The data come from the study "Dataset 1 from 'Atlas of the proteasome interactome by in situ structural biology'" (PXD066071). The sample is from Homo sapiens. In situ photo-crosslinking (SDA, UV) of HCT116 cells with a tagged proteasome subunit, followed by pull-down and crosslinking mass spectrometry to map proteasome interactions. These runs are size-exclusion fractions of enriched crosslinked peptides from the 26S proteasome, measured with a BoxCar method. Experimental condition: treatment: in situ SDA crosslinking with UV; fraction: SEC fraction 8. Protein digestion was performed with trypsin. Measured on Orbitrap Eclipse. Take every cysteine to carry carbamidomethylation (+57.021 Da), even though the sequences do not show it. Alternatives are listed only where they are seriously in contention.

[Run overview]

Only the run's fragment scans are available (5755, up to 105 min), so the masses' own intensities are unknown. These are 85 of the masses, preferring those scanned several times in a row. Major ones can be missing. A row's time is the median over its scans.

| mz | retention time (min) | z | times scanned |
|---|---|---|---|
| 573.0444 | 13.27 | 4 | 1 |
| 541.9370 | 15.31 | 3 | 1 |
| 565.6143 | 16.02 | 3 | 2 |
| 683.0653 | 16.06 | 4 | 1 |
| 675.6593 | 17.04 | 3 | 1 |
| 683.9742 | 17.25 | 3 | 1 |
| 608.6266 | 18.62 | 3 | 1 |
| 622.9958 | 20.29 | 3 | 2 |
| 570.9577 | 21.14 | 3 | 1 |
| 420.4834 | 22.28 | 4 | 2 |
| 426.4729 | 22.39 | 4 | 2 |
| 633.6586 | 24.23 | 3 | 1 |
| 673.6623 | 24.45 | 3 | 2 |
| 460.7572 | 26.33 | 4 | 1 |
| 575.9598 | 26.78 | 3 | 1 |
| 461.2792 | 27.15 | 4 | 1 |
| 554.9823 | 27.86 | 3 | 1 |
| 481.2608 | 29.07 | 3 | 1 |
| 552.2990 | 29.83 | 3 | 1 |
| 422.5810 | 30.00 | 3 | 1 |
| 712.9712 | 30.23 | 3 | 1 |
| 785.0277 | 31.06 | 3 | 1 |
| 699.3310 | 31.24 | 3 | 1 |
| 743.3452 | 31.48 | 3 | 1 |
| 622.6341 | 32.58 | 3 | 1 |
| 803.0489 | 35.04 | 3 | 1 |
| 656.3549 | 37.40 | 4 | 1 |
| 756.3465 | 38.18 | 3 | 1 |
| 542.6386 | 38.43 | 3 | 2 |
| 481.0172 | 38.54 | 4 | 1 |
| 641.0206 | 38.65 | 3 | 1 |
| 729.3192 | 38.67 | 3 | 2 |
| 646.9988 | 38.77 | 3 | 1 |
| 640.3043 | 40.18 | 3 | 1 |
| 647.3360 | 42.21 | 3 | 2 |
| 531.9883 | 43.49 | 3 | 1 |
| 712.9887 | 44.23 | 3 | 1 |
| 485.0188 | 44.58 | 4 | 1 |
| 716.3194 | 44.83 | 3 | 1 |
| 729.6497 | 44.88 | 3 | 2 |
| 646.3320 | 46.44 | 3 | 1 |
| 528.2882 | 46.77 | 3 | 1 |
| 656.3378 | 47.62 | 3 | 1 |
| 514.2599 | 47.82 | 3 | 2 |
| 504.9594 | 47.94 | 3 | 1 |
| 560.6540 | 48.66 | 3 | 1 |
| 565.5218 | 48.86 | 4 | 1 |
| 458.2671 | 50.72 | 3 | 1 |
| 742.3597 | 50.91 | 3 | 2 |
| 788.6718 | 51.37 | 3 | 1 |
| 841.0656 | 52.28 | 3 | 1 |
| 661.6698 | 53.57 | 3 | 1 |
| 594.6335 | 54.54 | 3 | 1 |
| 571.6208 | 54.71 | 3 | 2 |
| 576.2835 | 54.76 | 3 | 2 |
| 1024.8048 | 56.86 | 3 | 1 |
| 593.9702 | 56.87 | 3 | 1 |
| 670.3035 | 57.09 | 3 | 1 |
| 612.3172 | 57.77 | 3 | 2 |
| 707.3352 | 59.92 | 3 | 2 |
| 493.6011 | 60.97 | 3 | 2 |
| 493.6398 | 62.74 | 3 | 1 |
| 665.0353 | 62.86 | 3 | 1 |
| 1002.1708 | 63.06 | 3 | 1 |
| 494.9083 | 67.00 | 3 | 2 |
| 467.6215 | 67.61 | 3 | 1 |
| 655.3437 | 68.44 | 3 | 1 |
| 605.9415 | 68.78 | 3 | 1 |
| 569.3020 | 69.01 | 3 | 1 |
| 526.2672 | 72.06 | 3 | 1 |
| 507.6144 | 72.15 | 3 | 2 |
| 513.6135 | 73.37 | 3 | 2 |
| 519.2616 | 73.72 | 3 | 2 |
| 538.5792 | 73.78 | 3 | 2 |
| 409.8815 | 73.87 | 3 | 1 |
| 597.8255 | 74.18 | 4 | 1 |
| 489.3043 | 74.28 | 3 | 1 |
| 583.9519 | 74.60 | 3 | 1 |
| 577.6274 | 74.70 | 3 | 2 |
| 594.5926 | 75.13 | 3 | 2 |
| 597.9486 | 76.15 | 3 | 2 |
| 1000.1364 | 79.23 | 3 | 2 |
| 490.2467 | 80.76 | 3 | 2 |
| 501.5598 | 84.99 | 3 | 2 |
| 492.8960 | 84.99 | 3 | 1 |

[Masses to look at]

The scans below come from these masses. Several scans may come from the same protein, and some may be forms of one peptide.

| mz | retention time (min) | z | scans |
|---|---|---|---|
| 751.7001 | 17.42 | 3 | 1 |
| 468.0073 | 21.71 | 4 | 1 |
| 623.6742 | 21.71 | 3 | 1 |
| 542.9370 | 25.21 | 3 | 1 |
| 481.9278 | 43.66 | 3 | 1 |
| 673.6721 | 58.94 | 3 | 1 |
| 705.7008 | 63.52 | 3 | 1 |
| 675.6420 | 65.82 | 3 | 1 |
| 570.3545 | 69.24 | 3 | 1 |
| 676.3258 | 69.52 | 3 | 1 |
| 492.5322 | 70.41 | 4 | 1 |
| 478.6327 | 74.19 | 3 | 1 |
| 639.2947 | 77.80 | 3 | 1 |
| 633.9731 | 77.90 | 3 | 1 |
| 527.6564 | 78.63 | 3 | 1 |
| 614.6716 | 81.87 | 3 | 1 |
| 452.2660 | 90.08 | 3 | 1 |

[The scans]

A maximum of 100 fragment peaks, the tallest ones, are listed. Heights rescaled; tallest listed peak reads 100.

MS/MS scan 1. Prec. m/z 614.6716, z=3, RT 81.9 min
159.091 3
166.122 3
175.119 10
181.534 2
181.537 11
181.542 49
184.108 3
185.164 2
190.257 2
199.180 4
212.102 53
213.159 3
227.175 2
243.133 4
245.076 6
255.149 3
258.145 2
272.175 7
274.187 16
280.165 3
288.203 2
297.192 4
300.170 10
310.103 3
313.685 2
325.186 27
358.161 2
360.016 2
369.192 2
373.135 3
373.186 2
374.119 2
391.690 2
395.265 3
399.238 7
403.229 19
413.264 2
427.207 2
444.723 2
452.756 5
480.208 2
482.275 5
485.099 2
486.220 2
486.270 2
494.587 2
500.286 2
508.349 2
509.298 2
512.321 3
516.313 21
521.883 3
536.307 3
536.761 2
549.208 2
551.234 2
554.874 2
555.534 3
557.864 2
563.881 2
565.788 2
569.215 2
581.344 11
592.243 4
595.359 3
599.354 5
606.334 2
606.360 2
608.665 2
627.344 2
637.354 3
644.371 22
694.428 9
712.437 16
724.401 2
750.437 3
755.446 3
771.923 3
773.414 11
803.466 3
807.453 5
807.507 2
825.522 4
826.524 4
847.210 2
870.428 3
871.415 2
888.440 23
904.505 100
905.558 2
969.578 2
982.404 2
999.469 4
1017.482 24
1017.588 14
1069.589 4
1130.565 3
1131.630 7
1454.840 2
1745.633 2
Possible identities: {"WLVISLLEDEQLEVR": "firm, 98%"}
From: Proteasome activator complex subunit 4 (PSME4, Q14997)
Peak assignments: 159.09 (imm(W)), 175.12 (y1), 272.18 (a2), 274.19 (y2), 300.17 (b2), 313.69 (y5-H2O 2+), 358.16 (LED internal), 373.14 (DEQ internal), 374.12 (EDE internal), 399.24 (b3), 403.23 (y3), 444.72 (y7 2+), 486.22 (DEQL internal), 512.32 (b4), 516.31 (y4), 565.79 (y9 2+), 581.34 (b5-H2O), 599.35 (b5), 608.67 (prec-H2O 3+), 627.34 (y5-NH3), 644.37 (y5), 694.43 (b6-H2O), 712.44 (b6), 771.92 (y13 2+), 773.41 (y6), 807.51 (b7-H2O), 825.52 (b7), 870.43 (y7-H2O), 871.42 (y7-NH3), 888.44 (y7), 999.47 (y8-H2O), 1017.48 (y8), 1069.59 (b9), 1130.57 (y9)

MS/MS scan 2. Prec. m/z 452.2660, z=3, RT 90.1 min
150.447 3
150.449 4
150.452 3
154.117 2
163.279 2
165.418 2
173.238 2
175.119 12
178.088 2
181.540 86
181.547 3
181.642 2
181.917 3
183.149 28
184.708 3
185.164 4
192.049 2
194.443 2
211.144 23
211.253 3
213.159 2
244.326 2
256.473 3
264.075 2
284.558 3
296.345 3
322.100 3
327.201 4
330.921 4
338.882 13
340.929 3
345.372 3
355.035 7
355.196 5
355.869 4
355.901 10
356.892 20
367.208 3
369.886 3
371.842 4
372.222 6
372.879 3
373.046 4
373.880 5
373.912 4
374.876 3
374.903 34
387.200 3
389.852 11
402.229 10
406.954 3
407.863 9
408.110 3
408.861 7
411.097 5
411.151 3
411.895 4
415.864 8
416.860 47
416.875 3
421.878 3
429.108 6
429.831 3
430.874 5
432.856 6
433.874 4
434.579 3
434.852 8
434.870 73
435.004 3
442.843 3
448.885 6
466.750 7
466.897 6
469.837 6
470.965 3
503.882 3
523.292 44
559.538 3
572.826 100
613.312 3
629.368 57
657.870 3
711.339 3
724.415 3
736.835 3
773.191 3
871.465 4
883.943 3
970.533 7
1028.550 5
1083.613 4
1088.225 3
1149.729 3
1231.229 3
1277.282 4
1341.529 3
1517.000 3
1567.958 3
Possible identities: {"PLVLEFLRPDR": "firm, 99%"}
From: Proteasome activator complex subunit 4 (PSME4, Q14997)
Peak assignments: 175.12 (y1), 183.15 (a2), 211.14 (b2), 387.20 (y3), 402.23 (y6 2+), 466.75 (y7 2+), 523.29 (y8 2+), 572.83 (y9 2+), 629.37 (y10 2+), 1028.55 (y8-NH3)

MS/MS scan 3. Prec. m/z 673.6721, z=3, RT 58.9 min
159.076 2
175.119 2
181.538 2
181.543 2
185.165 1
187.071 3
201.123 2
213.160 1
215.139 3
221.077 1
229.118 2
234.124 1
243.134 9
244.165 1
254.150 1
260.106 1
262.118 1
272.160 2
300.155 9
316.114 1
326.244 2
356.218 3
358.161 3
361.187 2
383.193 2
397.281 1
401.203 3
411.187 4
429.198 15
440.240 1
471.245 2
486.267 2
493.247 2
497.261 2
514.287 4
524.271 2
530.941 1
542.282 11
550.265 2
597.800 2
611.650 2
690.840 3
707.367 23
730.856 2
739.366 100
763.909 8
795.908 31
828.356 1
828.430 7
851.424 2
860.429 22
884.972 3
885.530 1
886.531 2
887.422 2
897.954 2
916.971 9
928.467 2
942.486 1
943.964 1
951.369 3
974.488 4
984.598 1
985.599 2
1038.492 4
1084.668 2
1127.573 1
Possible identities: {"ADLELPWRPLYDM[Oxidation]VER": "firm, 99%"}
From: Proteasome activator complex subunit 4 (PSME4, Q14997)
Peak assignments: 159.08 (a2), 175.12 (y1), 187.07 (b2), 201.12 (DL-CO internal), 215.14 (LE-CO internal), 229.12 (DL internal), 243.13 (LE internal), 272.16 (a3), 300.16 (b3), 356.22 (LEL internal), 358.16 (DLE internal), 401.20 (a4), 411.19 (b4-H2O), 429.20 (b4), 440.24 (PWR internal), 471.25 (DLEL internal), 486.27 (y4-CH4SO), 514.29 (a5), 524.27 (b5-H2O), 542.28 (b5), 550.27 (y4), 597.80 (y9 2+), 611.65 (y14 3+), 690.84 (y10 2+), 707.37 (y11-CH4SO 2+), 730.86 (y11-NH3 2+), 739.37 (y11 2+), 763.91 (y12-CH4SO 2+), 795.91 (y12 2+), 828.36 (y6), 828.43 (y13-CH4SO 2+), 851.42 (y13-H2O 2+), 860.43 (y13 2+), 884.97 (y14-CH4SO 2+), 916.97 (y14 2+), 942.49 (y15-CH4SO 2+), 974.49 (y15 2+), 1038.49 (y8)

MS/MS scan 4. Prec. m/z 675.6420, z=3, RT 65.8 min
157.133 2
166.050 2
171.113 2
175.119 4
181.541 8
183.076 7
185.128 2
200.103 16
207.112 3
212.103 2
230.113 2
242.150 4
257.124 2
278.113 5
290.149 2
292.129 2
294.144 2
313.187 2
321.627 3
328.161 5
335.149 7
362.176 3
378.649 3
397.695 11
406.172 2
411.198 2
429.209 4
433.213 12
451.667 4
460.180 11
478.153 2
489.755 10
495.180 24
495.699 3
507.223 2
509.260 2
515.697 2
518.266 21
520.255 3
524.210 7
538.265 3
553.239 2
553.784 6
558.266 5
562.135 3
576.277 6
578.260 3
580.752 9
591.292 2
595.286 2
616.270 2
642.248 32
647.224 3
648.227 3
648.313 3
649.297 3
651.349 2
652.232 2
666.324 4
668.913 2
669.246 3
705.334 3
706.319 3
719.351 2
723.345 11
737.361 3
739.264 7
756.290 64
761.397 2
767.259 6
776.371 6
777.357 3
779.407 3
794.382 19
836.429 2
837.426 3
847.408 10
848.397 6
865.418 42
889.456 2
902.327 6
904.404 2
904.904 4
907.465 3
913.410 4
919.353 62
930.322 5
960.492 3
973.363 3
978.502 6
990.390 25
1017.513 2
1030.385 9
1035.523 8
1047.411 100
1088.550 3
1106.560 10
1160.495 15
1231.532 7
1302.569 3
Possible identities: {"AQQTFFAALGAYNFCCR": "firm, 99%"}
From: Proteasome activator complex subunit 4 (PSME4, Q14997)
Peak assignments: 157.13 (AL-CO internal), 171.11 (LG internal), 175.12 (y1), 183.08 (b2-NH3), 185.13 (AL internal), 200.10 (b2), 212.10 (QT-H2O internal), 230.11 (QT internal), 242.15 (ALG internal), 257.12 (QQ internal), 278.11 (YN internal), 290.15 (FAA internal), 292.13 (GAY internal), 313.19 (AALG internal), 321.63 (y4 2+), 328.16 (b3), 335.15 (y2), 378.65 (y5 2+), 406.17 (GAYN internal), 411.20 (b4-H2O), 429.21 (b4), 451.67 (y6-NH3 2+), 460.18 (y6 2+), 478.15 (y3-NH3), 495.18 (y3), 495.70 (y7 2+), 515.70 (y8-NH3 2+), 524.21 (y8 2+), 558.27 (b5-H2O), 576.28 (b5), 580.75 (y9 2+), 616.27 (y10 2+), 642.25 (y4), 705.33 (b6-H2O), 706.32 (b6-NH3), 723.35 (b6), 739.26 (y5-NH3), 756.29 (y5), 776.37 (b7-H2O), 777.36 (b7-NH3), 794.38 (b7), 837.43 (a8), 847.41 (b8-H2O), 848.40 (b8-NH3), 865.42 (b8), 902.33 (y6-NH3), 904.40 (y15-H2O 2+), 904.90 (y15-NH3 2+), 913.41 (y15 2+), 919.35 (y6), 960.49 (b9-H2O), 973.36 (y7-NH3), 978.50 (b9), 990.39 (y7), 1017.51 (b10-H2O), 1030.39 (y8-NH3), 1035.52 (b10), 1047.41 (y8), 1088.55 (b11-H2O), 1106.56 (b11), 1160.50 (y9), 1231.53 (y10), 1302.57 (y11)

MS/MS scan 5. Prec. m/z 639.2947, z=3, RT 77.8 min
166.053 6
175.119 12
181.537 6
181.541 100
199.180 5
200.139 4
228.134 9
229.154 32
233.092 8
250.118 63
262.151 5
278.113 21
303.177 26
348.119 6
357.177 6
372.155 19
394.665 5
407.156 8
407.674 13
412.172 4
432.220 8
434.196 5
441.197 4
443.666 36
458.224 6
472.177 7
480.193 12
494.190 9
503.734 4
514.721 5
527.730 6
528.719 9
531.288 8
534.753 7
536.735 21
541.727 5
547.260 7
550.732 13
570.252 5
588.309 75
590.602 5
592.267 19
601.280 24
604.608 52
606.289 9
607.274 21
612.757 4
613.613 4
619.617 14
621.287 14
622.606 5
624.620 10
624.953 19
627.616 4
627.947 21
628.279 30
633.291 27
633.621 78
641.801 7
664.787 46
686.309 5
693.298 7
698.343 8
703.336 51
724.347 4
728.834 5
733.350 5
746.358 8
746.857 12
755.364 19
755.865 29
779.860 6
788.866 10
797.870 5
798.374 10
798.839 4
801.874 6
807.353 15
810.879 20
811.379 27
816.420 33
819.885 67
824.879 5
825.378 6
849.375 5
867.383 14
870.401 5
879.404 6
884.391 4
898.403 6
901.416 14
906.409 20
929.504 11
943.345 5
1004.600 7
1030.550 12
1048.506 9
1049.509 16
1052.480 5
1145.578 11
Possible identities: {"NYENLVDTLLDGVEQR with a calcium ion in place of two protons (+37.947 Da); the site is not settled": "good, 90%"}
From: Proteasome activator complex subunit 4 (PSME4, Q14997)
Peak assignments: 175.12 (y1), 200.14 (NL-CO internal), 228.13 (NL internal), 250.12 (a2), 278.11 (b2), 303.18 (y2), 357.18 (ENL internal), 407.16 (b3), 432.22 (y3), 531.29 (y4), 588.31 (y5), 592.27 (y10 2+), 601.28 (y15 3+), 633.29 (prec-H2O 3+), 633.62 (prec-NH3 3+), 641.80 (y11 2+), 686.31 (y6-NH3), 698.34 (y12 2+), 703.34 (y6), 733.35 (b6), 746.36 (y13-H2O 2+), 746.86 (y13-NH3 2+), 755.36 (y13 2+), 755.87 (y13 2+ M+1), 810.88 (y14-H2O 2+), 811.38 (y14-NH3 2+), 816.42 (y7), 819.89 (y14 2+), 901.42 (y15 2+), 929.50 (y8), 1030.55 (y9)

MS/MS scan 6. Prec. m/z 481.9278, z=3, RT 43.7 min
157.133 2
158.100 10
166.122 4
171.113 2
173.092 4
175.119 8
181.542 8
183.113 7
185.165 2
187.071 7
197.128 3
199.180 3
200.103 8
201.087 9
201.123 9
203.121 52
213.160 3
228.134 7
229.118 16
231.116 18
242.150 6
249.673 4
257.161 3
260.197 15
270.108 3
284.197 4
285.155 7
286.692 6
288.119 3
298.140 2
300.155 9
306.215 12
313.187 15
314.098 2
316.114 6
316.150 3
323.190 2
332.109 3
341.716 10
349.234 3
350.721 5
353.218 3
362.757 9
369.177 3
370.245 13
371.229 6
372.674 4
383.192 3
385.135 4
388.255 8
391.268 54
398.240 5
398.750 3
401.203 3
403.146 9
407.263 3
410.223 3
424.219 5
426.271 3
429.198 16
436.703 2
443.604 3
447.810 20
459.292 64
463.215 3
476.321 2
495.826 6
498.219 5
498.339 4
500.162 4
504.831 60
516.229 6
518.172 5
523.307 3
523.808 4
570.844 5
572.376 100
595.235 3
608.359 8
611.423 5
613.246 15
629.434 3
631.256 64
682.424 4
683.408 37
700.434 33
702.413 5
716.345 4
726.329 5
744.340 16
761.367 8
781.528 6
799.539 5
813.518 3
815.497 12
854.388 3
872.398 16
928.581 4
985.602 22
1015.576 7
Possible identities: {"LDAESDLQLAQIK": "firm, 99%"}
From: Proteasome activator complex subunit 4 (PSME4, Q14997)
Peak assignments: 173.09 (AE-CO internal), 187.07 (DA internal), 200.10 (AQ internal), 201.09 (AE internal), 201.12 (a2), 229.12 (b2), 242.15 (LQ internal), 260.20 (y2), 270.11 (AES-H2O internal), 286.69 (y5 2+), 288.12 (AES internal), 298.14 (SDL-H2O internal), 300.16 (b3), 313.19 (QLA internal), 314.10 (ESD-H2O internal), 316.11 (DAE internal), 316.15 (SDL internal), 332.11 (ESD internal), 350.72 (y6 2+), 370.25 (y3-H2O), 371.23 (y3-NH3), 388.26 (y3), 398.75 (y7-NH3 2+), 401.20 (a4), 403.15 (DAES internal), 407.26 (y7 2+), 426.27 (LQLA internal), 429.20 (b4), 459.29 (y4), 498.22 (b5-H2O), 516.23 (b5), 572.38 (y5), 613.25 (b6-H2O), 631.26 (b6), 683.41 (y6-NH3), 700.43 (y6), 716.35 (a7), 726.33 (b7-H2O), 744.34 (b7), 813.52 (y7), 854.39 (b8-H2O), 872.40 (b8), 1015.58 (y9)

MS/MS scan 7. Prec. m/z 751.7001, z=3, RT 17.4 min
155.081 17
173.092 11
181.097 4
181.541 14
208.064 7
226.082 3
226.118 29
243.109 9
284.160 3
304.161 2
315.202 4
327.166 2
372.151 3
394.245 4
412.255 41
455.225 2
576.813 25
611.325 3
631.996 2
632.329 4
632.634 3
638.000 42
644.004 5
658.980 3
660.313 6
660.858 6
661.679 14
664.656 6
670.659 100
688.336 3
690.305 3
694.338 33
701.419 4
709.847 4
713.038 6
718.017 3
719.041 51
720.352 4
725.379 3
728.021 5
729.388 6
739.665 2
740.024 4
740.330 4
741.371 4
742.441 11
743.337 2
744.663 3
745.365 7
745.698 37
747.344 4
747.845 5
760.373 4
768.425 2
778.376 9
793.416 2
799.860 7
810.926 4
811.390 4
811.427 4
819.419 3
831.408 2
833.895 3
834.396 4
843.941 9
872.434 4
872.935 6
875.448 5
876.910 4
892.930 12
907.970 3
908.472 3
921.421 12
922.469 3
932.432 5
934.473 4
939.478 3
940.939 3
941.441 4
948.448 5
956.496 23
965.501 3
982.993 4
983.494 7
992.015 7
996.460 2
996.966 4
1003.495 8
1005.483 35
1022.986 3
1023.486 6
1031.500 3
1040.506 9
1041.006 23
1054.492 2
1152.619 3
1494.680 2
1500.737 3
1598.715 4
Possible identities: {"ATAPQTQHVS[Phospho]PMRQVEPPAK": "firm, 99%"}
From: Elongation factor 1-delta (EEF1D, P29692)
Peak assignments: 155.08 (b2-H2O), 173.09 (b2), 226.12 (b3-H2O), 315.20 (y3), 327.17 (PQT internal), 394.25 (y4-H2O), 412.26 (y4), 455.23 (PQTQ internal), 576.81 (y10 2+), 611.33 (y11-H3PO4 2+), 660.31 (y11 2+), 660.86 (y12-H3PO4 2+), 670.66 (y17 3+), 694.34 (y18 3+), 709.85 (y12 2+), 719.04 (prec-H3PO4 3+), 728.02 (y19 3+), 729.39 (y13-H3PO4 2+), 741.37 (PMRQVE internal), 743.34 (b13 2+), 745.70 (prec-H2O 3+), 768.43 (y7), 778.38 (y13 2+), 793.42 (y14-H3PO4 2+), 833.90 (y14-NH3 2+), 834.40 (y14-NH3 2+ M+1), 843.94 (y15-H3PO4 2+), 872.43 (b16-H3PO4 2+), 872.94 (b16-H3PO4 2+ M+1), 892.93 (y15 2+), 907.97 (y16-H3PO4 2+), 908.47 (y16-H3PO4 2+ M+1), 921.42 (b16 2+), 934.47 (b9), 948.45 (y16-NH3 2+), 956.50 (y17-H3PO4 2+), 992.02 (y18-H3PO4 2+), 996.97 (y17-NH3 2+), 1003.50 (b10-H3PO4), 1005.48 (y17 2+), 1041.01 (y18 2+), 1152.62 (y10)

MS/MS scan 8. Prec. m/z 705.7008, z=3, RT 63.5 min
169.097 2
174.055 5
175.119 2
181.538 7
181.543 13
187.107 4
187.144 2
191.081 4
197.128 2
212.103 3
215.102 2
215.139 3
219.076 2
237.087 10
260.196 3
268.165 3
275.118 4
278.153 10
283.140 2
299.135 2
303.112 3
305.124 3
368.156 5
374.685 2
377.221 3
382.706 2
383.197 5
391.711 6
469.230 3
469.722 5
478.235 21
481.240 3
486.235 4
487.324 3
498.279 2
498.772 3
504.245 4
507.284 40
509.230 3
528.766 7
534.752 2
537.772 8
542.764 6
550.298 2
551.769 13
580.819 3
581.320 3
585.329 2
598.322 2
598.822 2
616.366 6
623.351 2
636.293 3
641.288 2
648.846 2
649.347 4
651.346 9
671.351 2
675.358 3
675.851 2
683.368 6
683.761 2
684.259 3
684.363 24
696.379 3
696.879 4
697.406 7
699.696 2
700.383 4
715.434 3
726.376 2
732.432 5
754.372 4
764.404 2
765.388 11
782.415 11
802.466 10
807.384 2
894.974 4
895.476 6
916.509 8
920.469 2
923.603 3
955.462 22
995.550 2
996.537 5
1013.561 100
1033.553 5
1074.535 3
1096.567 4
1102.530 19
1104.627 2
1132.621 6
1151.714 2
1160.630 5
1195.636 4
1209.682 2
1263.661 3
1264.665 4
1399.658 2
Possible identities: {"TEHLGLNW[Trp->Kynurenin]FPNSVENILK": "good, 90%"}
From: Proteasome activator complex subunit 4 (PSME4, Q14997)
Peak assignments: 169.10 (SV-H2O internal), 187.11 (SV internal), 187.14 (y3 2+), 212.10 (PN internal), 260.20 (y2), 299.14 (PNS internal), 305.12 (NW[Trp->Kynurenin] internal), 368.16 (b3), 374.69 (b7-NH3 2+), 383.20 (b7 2+), 469.23 (b8-H2O 2+), 469.72 (b8-NH3 2+), 478.24 (b8 2+), 481.24 (b4), 487.32 (y4), 498.28 (y9-H2O 2+), 498.77 (y9-NH3 2+), 507.28 (y9 2+), 542.76 (b9-H2O 2+), 551.77 (b9 2+), 580.82 (y10 2+), 581.32 (y10 2+ M+1), 616.37 (y5), 623.35 (a6), 641.29 (PNSVEN internal), 651.35 (b6), 675.85 (y11 2+), 699.70 (prec-H2O 3+), 715.43 (y6), 765.39 (b7), 802.47 (y7), 916.51 (y8), 955.46 (b8), 995.55 (y9-H2O), 996.54 (y9-NH3), 1013.56 (y9), 1074.54 (a9), 1102.53 (b9), 1160.63 (y10)

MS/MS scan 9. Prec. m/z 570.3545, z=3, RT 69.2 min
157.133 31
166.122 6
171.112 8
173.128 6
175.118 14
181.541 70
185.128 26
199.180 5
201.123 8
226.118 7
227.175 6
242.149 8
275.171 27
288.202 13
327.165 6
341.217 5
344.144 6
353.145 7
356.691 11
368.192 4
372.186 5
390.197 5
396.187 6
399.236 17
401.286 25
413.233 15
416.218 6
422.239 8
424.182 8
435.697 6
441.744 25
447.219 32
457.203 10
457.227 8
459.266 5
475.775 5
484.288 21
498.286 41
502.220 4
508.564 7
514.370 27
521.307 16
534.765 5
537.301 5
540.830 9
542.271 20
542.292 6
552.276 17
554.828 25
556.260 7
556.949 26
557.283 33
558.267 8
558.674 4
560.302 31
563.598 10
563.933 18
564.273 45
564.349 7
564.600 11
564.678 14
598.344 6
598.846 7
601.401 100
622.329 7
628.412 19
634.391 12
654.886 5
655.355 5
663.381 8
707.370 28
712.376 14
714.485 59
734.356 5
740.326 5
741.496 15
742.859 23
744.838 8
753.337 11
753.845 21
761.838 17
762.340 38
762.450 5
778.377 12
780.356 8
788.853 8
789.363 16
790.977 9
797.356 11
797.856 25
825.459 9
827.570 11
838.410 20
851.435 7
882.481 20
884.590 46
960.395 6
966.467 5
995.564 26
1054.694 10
Possible identities: {"KFEHIGIGLLSLLLR": "firm, 99%"}
From: Proteasome activator complex subunit 4 (PSME4, Q14997)
Peak assignments: 175.12 (y1), 288.20 (y2), 341.22 (IGIG internal), 356.69 (b6 2+), 401.29 (y3), 413.23 (b7 2+), 441.74 (b8 2+), 498.29 (b9 2+), 514.37 (y4), 542.27 (b4), 554.83 (b10 2+), 564.35 (prec-H2O 3+), 564.68 (prec-NH3 3+), 598.34 (b11 2+), 598.85 (b11 2+ M+1), 601.40 (y5), 654.89 (b12 2+), 655.36 (b5), 712.38 (b6), 714.49 (y6), 790.98 (y14 2+), 825.46 (b7), 827.57 (y7), 882.48 (b8), 884.59 (y8), 995.56 (b9), 1054.69 (y10)

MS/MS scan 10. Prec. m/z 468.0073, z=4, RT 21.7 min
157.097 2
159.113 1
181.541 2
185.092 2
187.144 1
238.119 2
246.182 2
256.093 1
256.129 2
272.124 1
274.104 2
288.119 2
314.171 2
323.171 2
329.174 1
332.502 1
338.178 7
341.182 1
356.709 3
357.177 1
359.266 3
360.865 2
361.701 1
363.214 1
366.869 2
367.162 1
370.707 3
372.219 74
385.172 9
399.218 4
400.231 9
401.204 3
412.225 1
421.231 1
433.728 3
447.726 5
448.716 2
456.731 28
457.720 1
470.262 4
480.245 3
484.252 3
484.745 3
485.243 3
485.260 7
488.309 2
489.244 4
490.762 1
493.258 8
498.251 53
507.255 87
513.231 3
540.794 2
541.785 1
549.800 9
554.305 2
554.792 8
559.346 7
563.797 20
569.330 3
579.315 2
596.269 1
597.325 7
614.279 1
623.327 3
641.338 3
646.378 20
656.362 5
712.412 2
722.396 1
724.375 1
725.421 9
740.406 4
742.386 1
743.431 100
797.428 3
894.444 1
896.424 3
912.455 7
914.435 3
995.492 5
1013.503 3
Possible identities: {"KRDPGSVGDTIPSAELVK": "firm, 99%"}
From: Proteasome activator complex subunit 4 (PSME4, Q14997)
Peak assignments: 157.10 (VG internal), 185.09 (PS internal), 238.12 (PSA-H2O internal), 246.18 (y2), 256.09 (GDT-H2O internal), 256.13 (PSA internal), 272.12 (VGD internal), 274.10 (GDT internal), 288.12 (SAE internal), 314.17 (AEL internal), 341.18 (PGSV internal), 359.27 (y3), 361.70 (b7-H2O 2+), 363.21 (y7-H2O 2+), 370.71 (b7 2+), 372.22 (y7 2+), 385.17 (PSAE internal), 399.22 (b8 2+), 400.23 (b3), 401.20 (SAEL internal), 447.73 (b9-H2O 2+), 456.73 (b9 2+), 488.31 (y4), 498.25 (b10-H2O 2+), 507.26 (b10 2+), 513.23 (PGSVGD internal), 554.31 (b5), 554.79 (b11-H2O 2+), 559.35 (y5), 563.80 (b11 2+), 597.33 (PSAELV internal), 623.33 (b6-H2O), 641.34 (b6), 646.38 (y6), 712.41 (a7), 722.40 (b7-H2O), 725.42 (y7-H2O), 740.41 (b7), 743.43 (y7), 797.43 (b8), 894.44 (b9-H2O), 912.46 (b9), 995.49 (b10-H2O), 1013.50 (b10)

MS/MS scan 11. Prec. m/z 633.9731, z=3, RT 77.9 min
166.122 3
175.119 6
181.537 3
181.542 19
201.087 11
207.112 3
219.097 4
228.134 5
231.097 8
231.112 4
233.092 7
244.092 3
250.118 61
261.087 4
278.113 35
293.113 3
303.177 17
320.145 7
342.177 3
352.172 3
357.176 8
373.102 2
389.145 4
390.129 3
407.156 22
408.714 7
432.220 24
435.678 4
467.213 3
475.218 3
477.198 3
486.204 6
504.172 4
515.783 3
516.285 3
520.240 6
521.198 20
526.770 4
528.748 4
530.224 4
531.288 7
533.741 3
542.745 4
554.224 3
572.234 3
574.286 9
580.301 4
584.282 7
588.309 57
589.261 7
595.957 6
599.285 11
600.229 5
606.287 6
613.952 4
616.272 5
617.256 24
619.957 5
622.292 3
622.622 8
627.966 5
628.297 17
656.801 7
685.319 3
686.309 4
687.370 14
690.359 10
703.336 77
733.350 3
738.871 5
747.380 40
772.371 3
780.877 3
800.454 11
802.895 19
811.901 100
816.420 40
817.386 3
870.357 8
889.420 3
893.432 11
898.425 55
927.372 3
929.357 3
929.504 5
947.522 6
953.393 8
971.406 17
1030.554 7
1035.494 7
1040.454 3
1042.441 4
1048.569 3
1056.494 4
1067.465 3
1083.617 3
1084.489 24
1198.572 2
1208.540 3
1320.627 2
Relative to scan 5, this peptide measures about 15.96 Da lighter. The peaks in common include scan 5's y2, y3, y4, y5, y6, y7, y8 and y9. Moved by the same mass, divided by the ion's charge: scan 5's y10 2+ to 584.28, y12 2+ to 690.36, y13 2+ to 747.38, y14 2+ to 811.90, y15 2+ to 893.43.
Possible identities: {"NYENLVDTLLDGVEQR plus a sodium ion in place of a proton (+21.982 Da), site not determined": "good, 90%"}
From: Proteasome activator complex subunit 4 (PSME4, Q14997)
Peak assignments: 175.12 (y1), 228.13 (NL internal), 244.09 (EN internal), 250.12 (a2), 261.09 (b2-NH3), 278.11 (b2), 293.11 (YE internal), 303.18 (y2), 352.17 (y6 2+), 357.18 (ENL internal), 389.15 (b3-H2O), 390.13 (b3-NH3), 407.16 (b3), 408.71 (y7 2+), 432.22 (y3), 504.17 (b4-NH3), 515.78 (y9 2+), 516.29 (y9 2+ M+1), 520.24 (YENL internal), 521.20 (b4), 531.29 (y4), 584.28 (y10 2+), 588.31 (y5), 595.96 (y15 3+), 616.27 (b5-H2O), 617.26 (b5-NH3), 627.97 (prec-H2O 3+), 628.30 (prec-NH3 3+), 685.32 (y6-H2O), 686.31 (y6-NH3), 690.36 (y12 2+), 703.34 (y6), 733.35 (b6), 738.87 (y13-NH3 2+), 747.38 (y13 2+), 802.90 (y14-H2O 2+), 811.90 (y14 2+), 816.42 (y7), 870.36 (b7), 893.43 (y15 2+), 929.50 (y8), 953.39 (b8-H2O), 971.41 (b8), 1030.55 (y9), 1056.49 (a9), 1067.47 (b9-NH3), 1084.49 (b9)

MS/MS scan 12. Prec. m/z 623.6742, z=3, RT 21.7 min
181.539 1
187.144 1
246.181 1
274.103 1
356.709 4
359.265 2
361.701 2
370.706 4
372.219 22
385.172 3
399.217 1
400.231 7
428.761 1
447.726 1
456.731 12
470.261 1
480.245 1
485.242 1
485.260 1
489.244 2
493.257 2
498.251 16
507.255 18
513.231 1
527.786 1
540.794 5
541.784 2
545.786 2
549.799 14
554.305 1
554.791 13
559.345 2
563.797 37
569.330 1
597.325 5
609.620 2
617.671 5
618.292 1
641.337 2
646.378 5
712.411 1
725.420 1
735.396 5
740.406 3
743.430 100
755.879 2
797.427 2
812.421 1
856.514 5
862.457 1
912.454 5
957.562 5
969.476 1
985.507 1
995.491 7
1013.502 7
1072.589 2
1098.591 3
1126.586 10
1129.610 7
Same neutral mass as scan 10, at another charge and at about the same time. Recurring here: scan 10's b10 2+, b11 2+, y2, y3, y5, y6, y7 and y7 2+.
Possible identities: {"KRDPGSVGDTIPSAELVK": "firm, 99%"}
From: Proteasome activator complex subunit 4 (PSME4, Q14997)
Peak assignments: 246.18 (y2), 274.10 (GDT internal), 359.27 (y3), 361.70 (b7-H2O 2+), 370.71 (b7 2+), 372.22 (y7 2+), 385.17 (PSAE internal), 399.22 (b8 2+), 400.23 (b3), 428.76 (y8 2+), 447.73 (b9-H2O 2+), 456.73 (b9 2+), 498.25 (b10-H2O 2+), 507.26 (b10 2+), 513.23 (PGSVGD internal), 554.31 (b5), 554.79 (b11-H2O 2+), 559.35 (y5), 563.80 (b11 2+), 597.33 (PSAELV internal), 617.67 (prec-H2O 3+), 641.34 (b6), 646.38 (y6), 712.41 (a7), 725.42 (y7-H2O), 735.40 (y15 2+), 740.41 (b7), 743.43 (y7), 755.88 (b15 2+), 797.43 (b8), 812.42 (b16 2+), 856.51 (y8), 912.45 (b9), 957.56 (y9), 985.51 (a10), 995.49 (b10-H2O), 1013.50 (b10), 1072.59 (y10), 1098.59 (a11), 1126.59 (b11), 1129.61 (y11)

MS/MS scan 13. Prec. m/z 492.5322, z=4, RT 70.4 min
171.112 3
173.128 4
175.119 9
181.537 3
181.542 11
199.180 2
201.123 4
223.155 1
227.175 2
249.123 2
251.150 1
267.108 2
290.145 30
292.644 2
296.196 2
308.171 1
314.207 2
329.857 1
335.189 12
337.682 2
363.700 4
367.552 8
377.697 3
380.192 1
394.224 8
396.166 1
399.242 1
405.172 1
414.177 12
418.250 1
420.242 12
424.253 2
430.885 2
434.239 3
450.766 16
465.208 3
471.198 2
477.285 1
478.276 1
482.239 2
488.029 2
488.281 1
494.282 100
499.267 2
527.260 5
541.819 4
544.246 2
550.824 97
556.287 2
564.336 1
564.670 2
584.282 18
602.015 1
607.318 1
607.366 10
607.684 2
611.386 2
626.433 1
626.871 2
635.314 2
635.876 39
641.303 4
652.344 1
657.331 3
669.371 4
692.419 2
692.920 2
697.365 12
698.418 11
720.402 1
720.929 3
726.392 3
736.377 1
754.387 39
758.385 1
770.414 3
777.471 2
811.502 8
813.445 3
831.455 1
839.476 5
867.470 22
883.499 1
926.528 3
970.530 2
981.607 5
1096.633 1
Possible identities: {"FEHIGIGLLSLLLRDDR": "firm, 99%"}
From: Proteasome activator complex subunit 4 (PSME4, Q14997)
Peak assignments: 171.11 (IG internal), 173.13 (LS-CO internal), 175.12 (y1), 199.18 (LL-CO internal), 201.12 (LS internal), 223.16 (HI-CO internal), 227.18 (LL internal), 249.12 (a2), 251.15 (HI internal), 267.11 (EH internal), 290.15 (y2), 292.64 (b5 2+), 296.20 (LLS-H2O internal), 308.17 (HIG internal), 314.21 (LLS internal), 329.86 (y8 3+), 337.68 (y5 2+), 367.55 (y9 3+), 377.70 (b7 2+), 380.19 (EHI internal), 394.22 (y6 2+), 396.17 (b3-H2O), 405.17 (y3), 414.18 (b3), 424.25 (y11 3+), 434.24 (b8 2+), 450.77 (y7 2+), 488.03 (prec-H2O 4+), 488.28 (prec-H2O 4+ M+1), 494.28 (y8 2+), 499.27 (a4), 527.26 (b4), 541.82 (y9-H2O 2+), 544.25 (y4-NH3), 550.82 (y9 2+), 556.29 (a5), 564.34 (y15 3+), 564.67 (y15 3+ M+1), 584.28 (b5), 607.37 (y10 2+), 626.87 (y11-H2O 2+), 635.88 (y11 2+), 657.33 (y5-NH3), 669.37 (a6), 692.42 (y12 2+), 692.92 (y12 2+ M+1), 697.37 (b6), 720.93 (y13 2+), 726.39 (a7), 736.38 (b7-H2O), 754.39 (b7), 770.41 (y6-NH3), 777.47 (y14 2+), 839.48 (a8), 867.47 (b8), 883.50 (y7-NH3), 970.53 (y8-NH3)

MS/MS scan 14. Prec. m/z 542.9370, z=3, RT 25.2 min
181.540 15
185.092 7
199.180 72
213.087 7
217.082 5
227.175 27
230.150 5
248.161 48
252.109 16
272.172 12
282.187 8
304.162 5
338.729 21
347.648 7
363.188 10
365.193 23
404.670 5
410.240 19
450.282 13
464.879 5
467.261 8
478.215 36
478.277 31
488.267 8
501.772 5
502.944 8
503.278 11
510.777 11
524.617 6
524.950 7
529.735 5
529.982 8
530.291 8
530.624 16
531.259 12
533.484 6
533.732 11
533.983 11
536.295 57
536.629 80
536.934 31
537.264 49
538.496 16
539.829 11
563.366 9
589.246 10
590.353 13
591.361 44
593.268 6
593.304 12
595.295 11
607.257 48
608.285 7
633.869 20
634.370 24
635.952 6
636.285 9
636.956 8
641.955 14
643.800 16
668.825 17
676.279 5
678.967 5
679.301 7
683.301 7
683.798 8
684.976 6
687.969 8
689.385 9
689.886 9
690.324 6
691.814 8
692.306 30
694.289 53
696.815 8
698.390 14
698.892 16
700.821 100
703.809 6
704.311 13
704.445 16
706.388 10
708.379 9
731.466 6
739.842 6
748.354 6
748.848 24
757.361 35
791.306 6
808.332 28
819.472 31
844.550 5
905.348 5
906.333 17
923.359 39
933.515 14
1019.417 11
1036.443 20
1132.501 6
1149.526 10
Possible identities: {"LLNHILDNSEDDTK": "firm, 99%"}
From: Proteasome activator complex subunit 4 (PSME4, Q14997)
Peak assignments: 199.18 (a2), 217.08 (SE internal), 227.18 (b2), 230.15 (y2-H2O), 248.16 (y2), 252.11 (NH internal), 347.65 (y6 2+), 363.19 (y3), 365.19 (LNH internal), 404.67 (y7 2+), 410.24 (b7 2+), 450.28 (a4), 467.26 (b8 2+), 478.22 (y4), 478.28 (b4), 501.77 (b9-H2O 2+), 510.78 (b9 2+), 536.93 (prec-H2O 3+), 537.26 (prec-NH3 3+), 563.37 (a5), 589.25 (y5-H2O), 591.36 (b5), 607.26 (y5), 643.80 (y11 2+), 676.28 (y6-H2O), 690.32 (b12 2+), 691.81 (y12-H2O 2+), 692.31 (y12-NH3 2+), 694.29 (y6), 700.82 (y12 2+), 704.45 (b6), 748.35 (y13-H2O 2+), 748.85 (y13-NH3 2+), 757.36 (y13 2+), 791.31 (y7-NH3), 808.33 (y7), 819.47 (b7), 905.35 (y8-H2O), 906.33 (y8-NH3), 923.36 (y8), 933.52 (b8), 1019.42 (y9-NH3), 1036.44 (y9), 1132.50 (y10-NH3), 1149.53 (y10)

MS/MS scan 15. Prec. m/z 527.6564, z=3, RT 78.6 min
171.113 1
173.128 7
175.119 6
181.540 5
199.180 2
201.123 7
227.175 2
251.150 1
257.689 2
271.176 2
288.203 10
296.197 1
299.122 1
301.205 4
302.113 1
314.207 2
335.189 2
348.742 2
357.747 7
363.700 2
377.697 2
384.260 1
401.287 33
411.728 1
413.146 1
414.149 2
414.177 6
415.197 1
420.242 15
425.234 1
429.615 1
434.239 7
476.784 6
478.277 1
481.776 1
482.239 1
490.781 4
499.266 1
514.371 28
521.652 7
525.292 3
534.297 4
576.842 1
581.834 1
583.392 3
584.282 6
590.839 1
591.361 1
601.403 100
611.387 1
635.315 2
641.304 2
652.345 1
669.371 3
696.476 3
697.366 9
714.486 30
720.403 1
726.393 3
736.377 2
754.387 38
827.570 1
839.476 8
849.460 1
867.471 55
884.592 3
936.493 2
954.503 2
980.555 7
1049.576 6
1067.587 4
Relative to scan 9, this peptide measures about 128.09 Da lighter. Recurring here: that scan's y1, y2, y3, y4, y5, y6, y7 and y8. Moved by the same mass, divided by the ion's charge: that scan's b4 to 414.18 (b3 here), b6 to 584.28 (b5 here), b7 to 697.37 (b6 here), b8 to 754.39 (b7 here), b8 2+ to 377.70 (b7 2+ here).
Possible identities: {"FEHIGIGLLSLLLR": "firm, 99%"}
From: Proteasome activator complex subunit 4 (PSME4, Q14997)
Peak assignments: 171.11 (IG internal), 173.13 (LS-CO internal), 175.12 (y1), 199.18 (LL-CO internal), 201.12 (LS internal), 227.18 (LL internal), 251.15 (HI internal), 257.69 (y4 2+), 271.18 (y2-NH3), 288.20 (y2), 296.20 (LLS-H2O internal), 301.21 (y5 2+), 314.21 (LLS internal), 348.74 (y6-H2O 2+), 357.75 (y6 2+), 377.70 (b7 2+), 384.26 (y3-NH3), 401.29 (y3), 414.18 (b3), 425.23 (b8-H2O 2+), 434.24 (b8 2+), 481.78 (b9-H2O 2+), 490.78 (b9 2+), 514.37 (y4), 521.65 (prec-H2O 3+), 525.29 (b10-H2O 2+), 534.30 (b10 2+), 581.83 (b11-H2O 2+), 583.39 (y5-H2O), 584.28 (b5), 590.84 (b11 2+), 601.40 (y5), 669.37 (a6), 696.48 (y6-H2O), 697.37 (b6), 714.49 (y6), 726.39 (a7), 736.38 (b7-H2O), 754.39 (b7), 827.57 (y7), 839.48 (a8), 849.46 (b8-H2O), 867.47 (b8), 884.59 (y8), 980.56 (b9), 1049.58 (b10-H2O), 1067.59 (b10)

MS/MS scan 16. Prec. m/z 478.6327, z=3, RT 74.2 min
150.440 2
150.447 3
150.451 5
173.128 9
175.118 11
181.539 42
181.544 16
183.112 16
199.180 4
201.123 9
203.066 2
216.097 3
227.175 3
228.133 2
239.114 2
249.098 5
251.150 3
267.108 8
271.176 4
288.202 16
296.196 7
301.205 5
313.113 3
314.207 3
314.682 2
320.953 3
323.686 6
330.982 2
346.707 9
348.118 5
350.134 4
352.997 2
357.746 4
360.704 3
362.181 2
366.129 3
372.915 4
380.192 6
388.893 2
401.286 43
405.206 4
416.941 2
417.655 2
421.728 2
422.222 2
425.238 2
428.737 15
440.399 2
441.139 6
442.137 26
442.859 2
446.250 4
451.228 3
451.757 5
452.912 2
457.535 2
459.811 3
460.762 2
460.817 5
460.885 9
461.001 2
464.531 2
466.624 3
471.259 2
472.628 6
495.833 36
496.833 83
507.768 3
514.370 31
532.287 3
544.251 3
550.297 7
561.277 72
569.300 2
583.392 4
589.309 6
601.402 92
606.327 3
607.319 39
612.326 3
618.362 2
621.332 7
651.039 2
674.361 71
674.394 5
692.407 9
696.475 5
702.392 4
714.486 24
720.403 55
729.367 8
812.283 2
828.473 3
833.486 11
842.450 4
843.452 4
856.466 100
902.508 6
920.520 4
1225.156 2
Relative to scan 15, this peptide measures about 147.07 Da lighter. Recurring here: scan 15's y1, y2, y3, y4, y5, y5 2+, y6 and y6 2+. Shifted by that mass, divided by the ion's charge: scan 15's b3 to 267.11 (b2 here), b6 to 550.30 (b5 here), b7 to 607.32 (b6 here), b8 to 720.40 (b7 here), b8 2+ to 360.70 (b7 2+ here).
Possible identities: {"EHIGIGLLSLLLR": "firm, 99%"}
From: Proteasome activator complex subunit 4 (PSME4, Q14997)
Peak assignments: 175.12 (y1), 228.13 (GIG internal), 239.11 (a2), 249.10 (b2-H2O), 267.11 (b2), 271.18 (y2-NH3), 288.20 (y2), 296.20 (LLS-H2O internal), 301.21 (y5 2+), 314.21 (LLS internal), 357.75 (y6 2+), 360.70 (b7 2+), 362.18 (b3-H2O), 380.19 (b3), 401.29 (y3), 451.76 (b9-H2O 2+), 460.76 (b9 2+), 472.63 (prec-H2O 3+), 514.37 (y4), 532.29 (b5-H2O), 550.30 (b5), 583.39 (y5-H2O), 589.31 (b6-H2O), 601.40 (y5), 607.32 (b6), 692.41 (a7), 696.48 (y6-H2O), 702.39 (b7-H2O), 714.49 (y6), 720.40 (b7), 833.49 (b8), 902.51 (b9-H2O), 920.52 (b9)

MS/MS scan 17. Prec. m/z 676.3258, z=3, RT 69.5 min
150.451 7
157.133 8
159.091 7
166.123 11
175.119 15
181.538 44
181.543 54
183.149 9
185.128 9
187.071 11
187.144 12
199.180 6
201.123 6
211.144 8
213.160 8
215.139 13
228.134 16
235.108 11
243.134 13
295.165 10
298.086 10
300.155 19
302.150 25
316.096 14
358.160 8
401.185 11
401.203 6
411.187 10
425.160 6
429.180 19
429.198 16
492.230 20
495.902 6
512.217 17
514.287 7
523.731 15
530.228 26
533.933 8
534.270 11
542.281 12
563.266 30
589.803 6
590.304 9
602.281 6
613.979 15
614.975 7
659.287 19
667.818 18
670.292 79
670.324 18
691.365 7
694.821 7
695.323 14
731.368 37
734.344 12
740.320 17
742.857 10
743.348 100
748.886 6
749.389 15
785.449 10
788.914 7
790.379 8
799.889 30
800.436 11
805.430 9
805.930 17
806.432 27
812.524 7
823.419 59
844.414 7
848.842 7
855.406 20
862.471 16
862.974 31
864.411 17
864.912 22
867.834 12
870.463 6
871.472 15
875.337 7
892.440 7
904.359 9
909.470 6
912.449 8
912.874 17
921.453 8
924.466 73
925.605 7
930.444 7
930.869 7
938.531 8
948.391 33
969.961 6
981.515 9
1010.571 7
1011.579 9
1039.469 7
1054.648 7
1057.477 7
Against scan 3, the neutral mass is about 7.96 Da heavier. Recurring here: scan 3's b2, b3, b4, b5 and y1. Shifted by that mass, divided by the ion's charge: scan 3's y10 2+ to 694.82, y11 2+ to 743.35, y12 2+ to 799.89, y13 2+ to 864.41.
Possible identities: {"ADLELPWRPLYDMVER with an aluminium ion in place of three protons (+23.958 Da) (unlocalised)": "good, 90%"}
From: Proteasome activator complex subunit 4 (PSME4, Q14997)
Peak assignments: 159.09 (imm(W)), 175.12 (y1), 187.07 (b2), 300.16 (b3), 358.16 (DLE internal), 401.20 (a4), 411.19 (b4-H2O), 429.20 (b4), 514.29 (a5), 523.73 (y8 2+), 534.27 (y4), 542.28 (b5), 670.32 (prec-H2O 3+), 694.82 (y10 2+), 734.34 (y11-H2O 2+), 743.35 (y11 2+), 799.89 (y12 2+), 855.41 (y13-H2O 2+), 864.41 (y13 2+), 864.91 (y13 2+ M+1), 969.96 (y15-NH3 2+), 981.52 (b8)

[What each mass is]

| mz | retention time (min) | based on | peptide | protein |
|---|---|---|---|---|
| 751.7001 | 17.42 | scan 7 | ATAPQTQHVS[Phospho]PMRQVEPPAK | EEF1D |
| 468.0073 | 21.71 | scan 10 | KRDPGSVGDTIPSAELVK | PSME4 |
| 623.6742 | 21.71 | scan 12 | KRDPGSVGDTIPSAELVK | PSME4 |
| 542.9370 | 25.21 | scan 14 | LLNHILDNSEDDTK | PSME4 |
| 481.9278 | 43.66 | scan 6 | LDAESDLQLAQIK | PSME4 |
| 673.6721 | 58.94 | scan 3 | ADLELPWRPLYDM[Oxidation]VER | PSME4 |
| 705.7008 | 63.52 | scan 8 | TEHLGLNW[Trp->Kynurenin]FPNSVENILK | PSME4 |
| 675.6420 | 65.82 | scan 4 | AQQTFFAALGAYNFCCR | PSME4 |
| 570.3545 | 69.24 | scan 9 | KFEHIGIGLLSLLLR | PSME4 |
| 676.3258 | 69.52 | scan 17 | ADLELPWRPLYDMVER with an aluminium ion in place of three protons (+23.958 Da); the site is not settled | PSME4 |
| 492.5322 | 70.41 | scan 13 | FEHIGIGLLSLLLRDDR | PSME4 |
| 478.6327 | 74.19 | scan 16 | EHIGIGLLSLLLR | PSME4 |
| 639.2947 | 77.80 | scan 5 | NYENLVDTLLDGVEQR plus a calcium ion in place of two protons (+37.947 Da), site not determined | PSME4 |
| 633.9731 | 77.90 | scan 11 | NYENLVDTLLDGVEQR with a sodium ion in place of a proton (+21.982 Da); the site is not settled | PSME4 |
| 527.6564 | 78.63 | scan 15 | FEHIGIGLLSLLLR | PSME4 |
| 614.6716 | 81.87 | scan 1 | WLVISLLEDEQLEVR | PSME4 |
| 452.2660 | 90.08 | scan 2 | PLVLEFLRPDR | PSME4 |

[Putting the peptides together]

- Scans 1, 2, 3, 4, 5, 6, 8, 9, 10, 11, 12, 13, 14, 15, 16 and 17: 13 peptides of Proteasome activator complex subunit 4 (PSME4, Q14997). These scans cover residues 44-56, 136-151, 157-174, 875-888, 986-1002, 1006-1016, 1142-1157, 1162-1179, 1688-1702 and 1741-1758 of its 1843 residues.